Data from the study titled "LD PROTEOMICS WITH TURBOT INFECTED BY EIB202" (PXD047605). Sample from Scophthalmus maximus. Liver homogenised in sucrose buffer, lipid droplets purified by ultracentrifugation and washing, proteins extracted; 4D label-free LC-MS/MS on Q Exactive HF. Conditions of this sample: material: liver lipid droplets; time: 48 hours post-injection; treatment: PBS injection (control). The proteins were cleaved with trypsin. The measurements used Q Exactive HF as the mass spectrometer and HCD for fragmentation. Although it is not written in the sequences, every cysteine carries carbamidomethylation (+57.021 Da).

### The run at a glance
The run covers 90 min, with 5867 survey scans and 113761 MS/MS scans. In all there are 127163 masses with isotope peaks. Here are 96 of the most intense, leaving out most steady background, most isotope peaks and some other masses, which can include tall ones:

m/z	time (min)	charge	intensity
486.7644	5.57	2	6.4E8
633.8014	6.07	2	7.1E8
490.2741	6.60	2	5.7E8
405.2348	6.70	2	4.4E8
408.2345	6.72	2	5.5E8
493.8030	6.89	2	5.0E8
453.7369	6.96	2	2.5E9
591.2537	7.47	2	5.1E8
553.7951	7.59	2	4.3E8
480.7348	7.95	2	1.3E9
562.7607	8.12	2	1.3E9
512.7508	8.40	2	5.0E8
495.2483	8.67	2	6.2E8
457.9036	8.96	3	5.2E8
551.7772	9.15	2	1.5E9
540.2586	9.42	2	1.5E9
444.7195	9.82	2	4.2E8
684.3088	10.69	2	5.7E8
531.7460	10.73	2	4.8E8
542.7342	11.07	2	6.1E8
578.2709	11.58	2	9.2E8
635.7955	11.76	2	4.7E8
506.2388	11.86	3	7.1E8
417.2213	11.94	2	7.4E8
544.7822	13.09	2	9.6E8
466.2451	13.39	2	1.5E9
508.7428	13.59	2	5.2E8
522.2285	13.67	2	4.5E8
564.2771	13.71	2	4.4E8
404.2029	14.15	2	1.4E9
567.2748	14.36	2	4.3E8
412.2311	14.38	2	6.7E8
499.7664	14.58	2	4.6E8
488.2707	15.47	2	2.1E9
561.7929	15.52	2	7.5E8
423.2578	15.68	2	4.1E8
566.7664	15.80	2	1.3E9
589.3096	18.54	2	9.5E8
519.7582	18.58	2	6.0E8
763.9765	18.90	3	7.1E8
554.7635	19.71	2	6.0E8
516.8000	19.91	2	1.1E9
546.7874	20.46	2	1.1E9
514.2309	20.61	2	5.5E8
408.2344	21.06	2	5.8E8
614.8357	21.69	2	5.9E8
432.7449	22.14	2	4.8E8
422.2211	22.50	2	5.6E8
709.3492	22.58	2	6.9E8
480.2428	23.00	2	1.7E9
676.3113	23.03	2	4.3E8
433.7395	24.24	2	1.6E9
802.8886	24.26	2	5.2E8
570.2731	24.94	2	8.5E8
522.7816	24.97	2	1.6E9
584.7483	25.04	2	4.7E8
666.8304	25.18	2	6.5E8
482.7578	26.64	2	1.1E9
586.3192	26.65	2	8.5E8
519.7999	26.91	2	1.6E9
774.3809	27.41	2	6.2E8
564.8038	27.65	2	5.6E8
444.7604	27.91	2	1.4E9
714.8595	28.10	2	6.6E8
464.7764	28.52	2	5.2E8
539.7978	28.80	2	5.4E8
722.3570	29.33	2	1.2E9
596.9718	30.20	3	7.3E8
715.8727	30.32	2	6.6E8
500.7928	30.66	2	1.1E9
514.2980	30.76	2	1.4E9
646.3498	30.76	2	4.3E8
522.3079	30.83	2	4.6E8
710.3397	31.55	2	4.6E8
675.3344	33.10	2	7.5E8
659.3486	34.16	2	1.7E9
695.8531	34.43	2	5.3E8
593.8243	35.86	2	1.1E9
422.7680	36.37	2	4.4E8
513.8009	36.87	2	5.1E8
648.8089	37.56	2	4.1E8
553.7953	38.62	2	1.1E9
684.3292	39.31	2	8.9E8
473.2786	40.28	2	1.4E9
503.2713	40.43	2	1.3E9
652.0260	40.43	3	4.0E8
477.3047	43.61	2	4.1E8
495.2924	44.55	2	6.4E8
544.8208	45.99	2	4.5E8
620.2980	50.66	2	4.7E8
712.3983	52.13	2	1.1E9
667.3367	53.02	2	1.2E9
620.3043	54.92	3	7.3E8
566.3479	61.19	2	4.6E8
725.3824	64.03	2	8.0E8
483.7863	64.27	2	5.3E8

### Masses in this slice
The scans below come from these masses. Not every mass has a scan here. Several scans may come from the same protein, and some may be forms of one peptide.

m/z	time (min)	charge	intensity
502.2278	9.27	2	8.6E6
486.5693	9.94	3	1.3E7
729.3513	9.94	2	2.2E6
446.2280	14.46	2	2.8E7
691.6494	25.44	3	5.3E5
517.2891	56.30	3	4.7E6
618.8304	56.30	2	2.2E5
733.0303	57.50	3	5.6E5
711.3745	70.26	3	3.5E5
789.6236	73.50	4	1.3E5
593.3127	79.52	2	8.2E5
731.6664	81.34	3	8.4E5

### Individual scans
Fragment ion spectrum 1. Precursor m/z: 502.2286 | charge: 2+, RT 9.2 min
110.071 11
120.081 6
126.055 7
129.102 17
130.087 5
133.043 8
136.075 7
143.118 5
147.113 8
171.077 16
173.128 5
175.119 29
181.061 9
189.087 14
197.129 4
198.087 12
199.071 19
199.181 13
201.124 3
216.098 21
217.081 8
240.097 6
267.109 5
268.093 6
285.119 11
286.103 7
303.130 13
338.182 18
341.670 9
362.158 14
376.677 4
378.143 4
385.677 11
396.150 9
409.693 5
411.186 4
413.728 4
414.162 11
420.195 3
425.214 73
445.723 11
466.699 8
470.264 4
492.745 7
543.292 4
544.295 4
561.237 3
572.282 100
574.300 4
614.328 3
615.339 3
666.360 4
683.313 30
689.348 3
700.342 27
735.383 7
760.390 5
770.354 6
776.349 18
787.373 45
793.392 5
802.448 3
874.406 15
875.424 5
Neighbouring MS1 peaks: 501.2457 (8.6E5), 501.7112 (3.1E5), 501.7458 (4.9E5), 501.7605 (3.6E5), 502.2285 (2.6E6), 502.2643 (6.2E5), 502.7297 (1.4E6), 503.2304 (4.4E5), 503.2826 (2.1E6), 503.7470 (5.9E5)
Fragment annotation: 120.081 -> imm F, 136.075 -> imm Y, 175.119 -> y1, 189.087 -> a2, 198.087 -> internal-SQ-H2O, 199.071 -> b2-H2O, 216.098 -> internal-SQ, 217.081 -> b2, 285.119 -> internal-SSQ-H2O, 286.103 -> b3-H2O, 303.130 -> internal-SSQ, 338.182 -> y2, 341.670 -> y5-H2O^2, 385.677 -> y6-NH3^2, 414.162 -> b4-H2O, 425.214 -> y3, 572.282 -> y4, 683.313 -> y5-NH3, 700.342 -> y5, 770.354 -> y6-NH3, 787.373 -> y6, 874.406 -> y7
Likeliest peptide: ESSQFSYR - near certain, 99%

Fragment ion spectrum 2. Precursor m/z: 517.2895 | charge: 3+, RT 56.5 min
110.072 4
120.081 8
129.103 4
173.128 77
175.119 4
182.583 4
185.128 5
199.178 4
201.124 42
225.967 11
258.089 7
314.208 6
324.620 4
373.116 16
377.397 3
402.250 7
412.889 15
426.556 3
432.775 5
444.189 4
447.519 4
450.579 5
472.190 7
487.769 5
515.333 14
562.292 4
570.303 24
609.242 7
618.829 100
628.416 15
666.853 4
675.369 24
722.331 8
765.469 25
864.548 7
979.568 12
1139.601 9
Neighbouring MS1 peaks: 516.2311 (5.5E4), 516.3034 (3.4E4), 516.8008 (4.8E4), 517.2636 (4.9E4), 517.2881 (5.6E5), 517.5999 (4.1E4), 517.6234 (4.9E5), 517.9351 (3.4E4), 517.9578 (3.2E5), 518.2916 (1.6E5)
Fragment annotation: 110.072 -> imm H, 173.128 -> a2, 175.119 -> y1, 201.124 -> b2, 258.089 -> internal-PC, 314.208 -> b3, 373.116 -> internal-PCD, 402.250 -> y3, 412.889 -> y10^3, 432.775 -> y7^2, 472.190 -> internal-PCDV, 515.333 -> y4, 570.303 -> y9^2, 609.242 -> internal-PCDVH, 618.829 -> y10^2, 628.416 -> y5, 666.853 -> y11-NH3^2, 675.369 -> y11^2, 722.331 -> internal-PCDVHL, 765.469 -> y6, 864.548 -> y7, 979.568 -> y8, 1139.601 -> y9
Likeliest peptide: SILPCDVHLLNLR - near certain, 99%

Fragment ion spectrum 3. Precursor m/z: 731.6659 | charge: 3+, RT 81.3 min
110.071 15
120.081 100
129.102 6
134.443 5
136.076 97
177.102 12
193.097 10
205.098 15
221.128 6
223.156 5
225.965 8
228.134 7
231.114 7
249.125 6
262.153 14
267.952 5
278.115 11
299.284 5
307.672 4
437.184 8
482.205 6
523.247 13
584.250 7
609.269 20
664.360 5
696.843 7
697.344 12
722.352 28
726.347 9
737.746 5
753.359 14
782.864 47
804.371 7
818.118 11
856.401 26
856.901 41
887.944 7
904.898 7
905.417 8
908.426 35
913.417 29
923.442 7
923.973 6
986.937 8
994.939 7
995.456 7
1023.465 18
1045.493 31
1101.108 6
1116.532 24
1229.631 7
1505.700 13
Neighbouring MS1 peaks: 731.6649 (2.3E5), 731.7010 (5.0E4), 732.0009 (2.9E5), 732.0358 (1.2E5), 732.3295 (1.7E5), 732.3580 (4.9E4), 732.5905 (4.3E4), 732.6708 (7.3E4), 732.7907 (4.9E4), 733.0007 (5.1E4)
Fragment annotation: none
Likeliest peptide: unassigned

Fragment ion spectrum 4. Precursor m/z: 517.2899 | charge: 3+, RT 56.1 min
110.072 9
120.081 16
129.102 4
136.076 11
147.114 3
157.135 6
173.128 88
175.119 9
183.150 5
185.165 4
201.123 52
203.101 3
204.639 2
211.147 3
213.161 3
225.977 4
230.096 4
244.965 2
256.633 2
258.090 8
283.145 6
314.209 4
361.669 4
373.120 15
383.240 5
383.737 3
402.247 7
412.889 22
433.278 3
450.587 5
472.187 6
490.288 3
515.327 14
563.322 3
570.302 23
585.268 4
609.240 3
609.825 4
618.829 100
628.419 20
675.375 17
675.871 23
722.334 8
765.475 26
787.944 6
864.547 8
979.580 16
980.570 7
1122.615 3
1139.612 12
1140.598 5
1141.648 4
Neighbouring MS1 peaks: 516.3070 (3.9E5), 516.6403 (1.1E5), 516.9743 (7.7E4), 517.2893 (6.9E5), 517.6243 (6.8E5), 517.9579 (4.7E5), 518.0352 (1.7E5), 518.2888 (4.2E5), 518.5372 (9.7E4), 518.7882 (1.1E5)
Same precursor as scan 2 and at about the same time. Recurring here: scan 2's y6, y7, y8, y9, y9^2, y10^2, y10^3 and y11^2.
Fragment annotation: 110.072 -> imm H, 173.128 -> a2, 175.119 -> y1, 201.123 -> b2, 230.096 -> internal-PC-CO, 258.090 -> internal-PC, 314.209 -> b3, 373.120 -> internal-PCD, 383.240 -> y6^2, 402.247 -> y3, 412.889 -> y10^3, 450.587 -> y11^3, 472.187 -> internal-PCDV, 490.288 -> y8^2, 515.327 -> y4, 570.302 -> y9^2, 609.825 -> y10-H2O^2, 618.829 -> y10^2, 628.419 -> y5, 675.375 -> y11^2, 675.871 -> y11^2+i, 722.334 -> internal-PCDVHL, 765.475 -> y6, 864.547 -> y7, 979.580 -> y8, 1139.612 -> y9
Likeliest peptide: SILPCDVHLLNLR - near certain, 99%

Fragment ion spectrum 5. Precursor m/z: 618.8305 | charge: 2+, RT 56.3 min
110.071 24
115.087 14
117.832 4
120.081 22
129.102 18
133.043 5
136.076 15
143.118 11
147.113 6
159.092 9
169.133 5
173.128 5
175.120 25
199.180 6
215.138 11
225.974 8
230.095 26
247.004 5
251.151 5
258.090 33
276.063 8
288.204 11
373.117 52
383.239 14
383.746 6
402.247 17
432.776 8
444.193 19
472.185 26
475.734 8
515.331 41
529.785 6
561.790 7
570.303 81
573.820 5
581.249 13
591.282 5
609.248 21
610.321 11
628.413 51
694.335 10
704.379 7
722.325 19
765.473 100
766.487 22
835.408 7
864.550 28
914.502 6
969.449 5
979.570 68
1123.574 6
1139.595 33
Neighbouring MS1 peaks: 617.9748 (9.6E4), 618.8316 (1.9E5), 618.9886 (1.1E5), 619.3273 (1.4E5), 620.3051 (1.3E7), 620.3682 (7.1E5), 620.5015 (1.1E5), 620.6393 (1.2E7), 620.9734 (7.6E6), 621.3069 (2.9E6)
Against scan 2, this peptide measures about 313.20 Da lighter. The two peak together, so the shorter may have broken off the longer in the ion source. The peaks in common include that scan's y4, y5, y6, y7, y7^2, y8, y9 and y9^2.
Fragment annotation: 110.071 -> imm H, 133.043 -> imm C(cam), 175.120 -> y1, 230.095 -> a2, 251.151 -> internal-HL, 258.090 -> b2, 276.063 -> internal-CD, 288.204 -> y2, 373.117 -> b3, 383.239 -> y6^2, 402.247 -> y3, 432.776 -> y7^2, 444.193 -> a4, 472.185 -> b4, 515.331 -> y4, 561.790 -> y9-NH3^2, 570.303 -> y9^2, 581.249 -> a5, 609.248 -> b5, 610.321 -> precursor-NH3^2, 628.413 -> y5, 694.335 -> a6, 722.325 -> b6, 765.473 -> y6, 835.408 -> b7, 864.550 -> y7, 979.570 -> y8, 1139.595 -> y9
Likeliest peptide: PCDVHLLNLR - near certain, 99%

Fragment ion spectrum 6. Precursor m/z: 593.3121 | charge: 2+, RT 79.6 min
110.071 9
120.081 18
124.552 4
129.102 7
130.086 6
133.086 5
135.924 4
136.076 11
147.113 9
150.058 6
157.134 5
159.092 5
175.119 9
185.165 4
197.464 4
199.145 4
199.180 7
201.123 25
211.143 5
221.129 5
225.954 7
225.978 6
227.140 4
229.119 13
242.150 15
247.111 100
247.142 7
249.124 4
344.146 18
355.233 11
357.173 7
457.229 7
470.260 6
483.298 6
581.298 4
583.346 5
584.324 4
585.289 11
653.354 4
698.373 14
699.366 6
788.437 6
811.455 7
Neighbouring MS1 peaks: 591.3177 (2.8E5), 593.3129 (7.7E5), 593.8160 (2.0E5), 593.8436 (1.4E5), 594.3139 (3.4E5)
Fragment annotation: 150.058 -> y1, 201.123 -> a2, 229.119 -> b2, 242.150 -> internal-LQ, 247.111 -> y2, 344.146 -> b3, 355.233 -> internal-LQL, 457.229 -> b4, 470.260 -> internal-LDLQ, 585.289 -> b5, 698.373 -> b6, 811.455 -> b7
Likeliest peptide: DLDLQLLQPM - near certain, 99%

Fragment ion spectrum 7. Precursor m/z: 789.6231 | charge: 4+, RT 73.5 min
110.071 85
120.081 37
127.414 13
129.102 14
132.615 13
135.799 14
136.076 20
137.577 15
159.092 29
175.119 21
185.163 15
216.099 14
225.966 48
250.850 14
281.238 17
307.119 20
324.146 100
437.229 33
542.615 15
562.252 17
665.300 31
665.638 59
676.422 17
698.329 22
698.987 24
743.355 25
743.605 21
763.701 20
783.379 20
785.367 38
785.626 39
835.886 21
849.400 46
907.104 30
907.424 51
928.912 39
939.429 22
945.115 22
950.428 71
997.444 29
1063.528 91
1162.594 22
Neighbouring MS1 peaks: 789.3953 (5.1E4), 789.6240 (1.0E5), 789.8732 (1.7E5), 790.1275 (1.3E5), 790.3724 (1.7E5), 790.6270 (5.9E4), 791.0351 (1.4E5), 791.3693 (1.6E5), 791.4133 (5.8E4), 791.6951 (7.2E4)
Fragment annotation: 110.071 -> imm H, 120.081 -> imm F, 159.092 -> imm W, 175.119 -> y1, 324.146 -> b2, 437.229 -> b3, 562.252 -> y4, 665.300 -> b16^3, 665.638 -> b16^3+i, 698.329 -> b17^3, 785.367 -> precursor-NH3^4, 849.400 -> y7, 907.104 -> y23^3, 928.912 -> b15^2, 950.428 -> y8, 997.444 -> b16^2, 1063.528 -> y9, 1162.594 -> y10
Likeliest peptide: WHISSFEEQDAHELFHVLTSSLEEER - very likely, 90%

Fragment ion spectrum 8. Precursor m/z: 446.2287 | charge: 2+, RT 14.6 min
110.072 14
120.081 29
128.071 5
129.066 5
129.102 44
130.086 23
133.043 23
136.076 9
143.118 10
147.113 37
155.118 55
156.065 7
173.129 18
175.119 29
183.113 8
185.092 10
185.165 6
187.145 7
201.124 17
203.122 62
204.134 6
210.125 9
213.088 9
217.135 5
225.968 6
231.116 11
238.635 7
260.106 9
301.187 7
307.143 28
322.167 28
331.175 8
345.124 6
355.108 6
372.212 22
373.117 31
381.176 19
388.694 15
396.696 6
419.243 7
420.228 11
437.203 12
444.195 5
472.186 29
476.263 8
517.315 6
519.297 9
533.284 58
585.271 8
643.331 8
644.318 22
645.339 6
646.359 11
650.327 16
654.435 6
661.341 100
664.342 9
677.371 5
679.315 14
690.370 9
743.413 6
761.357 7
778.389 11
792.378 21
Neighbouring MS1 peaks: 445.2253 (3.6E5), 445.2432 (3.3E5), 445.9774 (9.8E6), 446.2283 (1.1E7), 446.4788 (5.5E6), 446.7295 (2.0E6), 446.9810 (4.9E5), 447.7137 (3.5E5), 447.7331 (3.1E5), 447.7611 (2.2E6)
Fragment annotation: 120.081 -> imm F, 175.119 -> y1, 203.122 -> a2, 231.116 -> b2, 238.635 -> y4^2, 331.175 -> y6^2, 396.696 -> y7^2, 419.243 -> y3, 476.263 -> y4, 533.284 -> y5, 644.318 -> y6-NH3, 661.341 -> y6, 792.378 -> y7
Likeliest peptide: VMQGGPFR - near certain, 99%

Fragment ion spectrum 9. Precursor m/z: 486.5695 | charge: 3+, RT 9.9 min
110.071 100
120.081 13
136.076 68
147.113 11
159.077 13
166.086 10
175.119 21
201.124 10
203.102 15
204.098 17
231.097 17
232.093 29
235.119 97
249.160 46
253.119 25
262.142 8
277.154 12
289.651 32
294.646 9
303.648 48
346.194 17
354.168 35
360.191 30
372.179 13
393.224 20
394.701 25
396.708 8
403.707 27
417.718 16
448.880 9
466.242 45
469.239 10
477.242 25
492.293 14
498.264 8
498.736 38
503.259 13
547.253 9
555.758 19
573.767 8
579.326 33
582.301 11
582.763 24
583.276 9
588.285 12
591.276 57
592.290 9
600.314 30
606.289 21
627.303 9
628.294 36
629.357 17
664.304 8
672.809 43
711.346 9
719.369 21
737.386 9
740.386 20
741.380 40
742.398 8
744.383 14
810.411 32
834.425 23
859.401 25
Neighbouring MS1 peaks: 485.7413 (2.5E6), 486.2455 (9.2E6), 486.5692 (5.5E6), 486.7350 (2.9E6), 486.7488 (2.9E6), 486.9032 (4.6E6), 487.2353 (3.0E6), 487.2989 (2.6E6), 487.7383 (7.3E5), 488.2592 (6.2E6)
Fragment annotation: 110.071 -> imm H, 120.081 -> imm F, 136.076 -> imm Y, 175.119 -> y1, 249.160 -> a2, 277.154 -> b2, 393.224 -> y3, 492.293 -> y4, 498.736 -> y8^2, 555.758 -> y9^2, 582.763 -> y10-NH3^2, 591.276 -> y10^2, 629.357 -> y5, 672.809 -> y11^2, 744.383 -> y6, 859.401 -> y7
Likeliest peptide: LYANHDDHVAFR - near certain, 99%

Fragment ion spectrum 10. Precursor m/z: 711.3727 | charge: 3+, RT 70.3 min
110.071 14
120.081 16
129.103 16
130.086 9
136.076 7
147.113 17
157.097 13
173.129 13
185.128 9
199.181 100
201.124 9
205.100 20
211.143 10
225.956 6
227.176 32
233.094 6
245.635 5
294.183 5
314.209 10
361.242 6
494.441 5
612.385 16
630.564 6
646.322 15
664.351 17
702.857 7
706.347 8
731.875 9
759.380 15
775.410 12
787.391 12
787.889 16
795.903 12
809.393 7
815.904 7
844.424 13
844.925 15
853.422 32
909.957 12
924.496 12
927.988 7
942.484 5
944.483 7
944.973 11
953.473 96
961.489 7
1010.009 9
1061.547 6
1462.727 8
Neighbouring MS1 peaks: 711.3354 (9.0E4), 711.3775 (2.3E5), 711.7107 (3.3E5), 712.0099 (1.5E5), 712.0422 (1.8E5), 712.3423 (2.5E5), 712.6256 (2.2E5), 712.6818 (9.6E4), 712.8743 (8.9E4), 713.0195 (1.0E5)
Fragment annotation: 110.071 -> imm H, 120.081 -> imm F, 129.103 -> y1-H2O, 130.086 -> y1-NH3, 147.113 -> y1, 173.129 -> internal-IS-CO, 199.181 -> a2, 201.124 -> internal-IS, 227.176 -> b2, 314.209 -> b3, 361.242 -> y3, 664.351 -> y6, 731.875 -> y12^2, 787.391 -> y13-NH3^2, 787.889 -> y13-NH3^2+i, 795.903 -> y13^2, 844.424 -> y14-H2O^2, 844.925 -> y14-H2O^2+i, 853.422 -> y14^2, 909.957 -> y15^2, 924.496 -> y8, 944.483 -> y16-H2O^2, 944.973 -> y16-NH3^2, 953.473 -> y16^2, 1010.009 -> y17^2, 1061.547 -> y9, 1462.727 -> y12
Likeliest peptide: LISLDQCLQHFISSETIK - near certain, 99%

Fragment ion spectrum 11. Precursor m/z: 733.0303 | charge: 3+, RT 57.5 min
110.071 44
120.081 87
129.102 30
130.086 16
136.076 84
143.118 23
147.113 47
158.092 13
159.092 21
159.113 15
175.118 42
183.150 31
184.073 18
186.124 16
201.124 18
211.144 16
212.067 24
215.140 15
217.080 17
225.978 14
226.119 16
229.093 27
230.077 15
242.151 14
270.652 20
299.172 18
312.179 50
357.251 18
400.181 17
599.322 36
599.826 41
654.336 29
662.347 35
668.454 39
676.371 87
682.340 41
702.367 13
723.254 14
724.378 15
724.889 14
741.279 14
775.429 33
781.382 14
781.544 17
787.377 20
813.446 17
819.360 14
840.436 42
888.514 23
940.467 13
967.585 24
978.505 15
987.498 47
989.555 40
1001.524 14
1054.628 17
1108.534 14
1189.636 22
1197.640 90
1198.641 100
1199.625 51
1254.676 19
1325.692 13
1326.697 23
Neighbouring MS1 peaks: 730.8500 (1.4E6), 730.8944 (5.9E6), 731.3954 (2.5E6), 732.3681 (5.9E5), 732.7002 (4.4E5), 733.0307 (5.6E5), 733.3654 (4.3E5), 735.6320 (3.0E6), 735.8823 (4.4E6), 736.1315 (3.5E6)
Fragment annotation: 129.102 -> y1-H2O, 130.086 -> y1-NH3, 136.076 -> imm Y, 147.113 -> y1, 217.080 -> a2, 599.826 -> y11^2, 741.279 -> b6-NH3, 1198.641 -> y11, 1326.697 -> y12
Likeliest peptide: EDNQDRLQSAASLKAYM(ox)LK - long shot, 35%; another sequence or form - likely, 65%

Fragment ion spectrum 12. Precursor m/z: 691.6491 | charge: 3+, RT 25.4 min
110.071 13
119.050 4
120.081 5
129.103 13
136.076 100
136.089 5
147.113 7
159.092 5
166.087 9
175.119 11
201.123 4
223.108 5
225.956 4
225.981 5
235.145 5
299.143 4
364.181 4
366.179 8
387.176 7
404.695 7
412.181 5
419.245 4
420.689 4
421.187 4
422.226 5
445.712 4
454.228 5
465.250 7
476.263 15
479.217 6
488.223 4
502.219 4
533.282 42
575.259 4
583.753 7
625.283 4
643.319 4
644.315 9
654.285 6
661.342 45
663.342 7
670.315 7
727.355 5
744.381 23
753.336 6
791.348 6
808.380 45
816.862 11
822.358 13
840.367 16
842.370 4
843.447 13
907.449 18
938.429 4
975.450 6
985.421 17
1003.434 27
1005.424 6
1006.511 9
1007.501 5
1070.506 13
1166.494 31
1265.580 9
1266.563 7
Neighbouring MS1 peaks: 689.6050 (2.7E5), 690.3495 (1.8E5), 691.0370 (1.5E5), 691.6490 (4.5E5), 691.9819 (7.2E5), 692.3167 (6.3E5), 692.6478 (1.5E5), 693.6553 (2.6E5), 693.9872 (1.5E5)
Compared with scan 8, this peptide measures about 1181.48 Da heavier. Recurring here: scan 8's y1, y3, y4, y5 and y6.
Fragment annotation: 110.071 -> imm H, 120.081 -> imm F, 136.076 -> imm Y, 175.119 -> y1, 201.123 -> a2, 366.179 -> b3, 404.695 -> y7^2, 412.181 -> b7-NH3^2, 419.245 -> y3, 420.689 -> b7^2, 421.187 -> b7^2+i, 422.226 -> y8-CH4SO^2, 445.712 -> y8-NH3^2, 454.228 -> y8^2, 465.250 -> b4, 476.263 -> y4, 502.219 -> b8^2, 533.282 -> y5, 583.753 -> b9^2, 625.283 -> b5, 644.315 -> y6-NH3, 661.342 -> y6, 670.315 -> precursor-CH4SO^3, 744.381 -> y7-CH4SO, 753.336 -> b6, 791.348 -> y7-NH3, 808.380 -> y7, 822.358 -> b7-H2O, 840.367 -> b7, 843.447 -> y8-CH4SO, 907.449 -> y8, 985.421 -> b8-H2O, 1003.434 -> b8, 1006.511 -> y9-CH4SO, 1070.506 -> y9, 1166.494 -> b9, 1265.580 -> b10
Likeliest peptide: VEHVCQSYYVM(ox)QGGPFR - near certain, 99%

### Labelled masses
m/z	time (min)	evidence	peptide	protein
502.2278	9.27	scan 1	ESSQFSYR	Sushi domain-containing protein (A0A8D3B9V1)
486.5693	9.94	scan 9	LYANHDDHVAFR	Sushi domain-containing protein (A0A8D3B9V1)
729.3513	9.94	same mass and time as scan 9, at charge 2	LYANHDDHVAFR	Sushi domain-containing protein (A0A8D3B9V1)
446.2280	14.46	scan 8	VMQGGPFR	Sushi domain-containing protein (A0A8D3B9V1)
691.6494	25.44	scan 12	VEHVCQSYYVM(ox)QGGPFR	Sushi domain-containing protein (A0A8D3B9V1)
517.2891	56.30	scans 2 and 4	SILPCDVHLLNLR	Alpha-mannosidase (A0A2U9BZ27)
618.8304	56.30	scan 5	PCDVHLLNLR	Alpha-mannosidase (A0A2U9BZ27)
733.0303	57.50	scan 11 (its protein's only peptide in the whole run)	EDNQDRLQSAASLKAYM(ox)LK (only a guess)	Radial spoke head component 4A (A0A8D3E8K3), if the peptide is right (rests on one peptide)
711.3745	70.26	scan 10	LISLDQCLQHFISSETIK	USP30
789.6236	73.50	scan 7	WHISSFEEQDAHELFHVLTSSLEEER	USP30
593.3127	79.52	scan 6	DLDLQLLQPM	Alpha-mannosidase (A0A2U9BZ27)
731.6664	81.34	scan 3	unassigned	-

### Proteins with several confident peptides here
- Scans 1, 8, 9 and 12: 4 peptides of Sushi domain-containing protein (A0A8D3B9V1). These scans cover residues 94-101, 106-122 and 161-172 of its 199 residues.
- Scans 2, 4, 5 and 6: 3 peptides of Alpha-mannosidase (SMAX5B_010002, A0A2U9BZ27). These scans cover residues 1047-1059 and 1111-1120 of its 1152 residues.
- Scans 7 and 10: 2 peptides of Ubiquitin carboxyl-terminal hydrolase (USP30, A0A8D3AU51). These scans cover residues 186-211 and 373-390 of its 629 residues.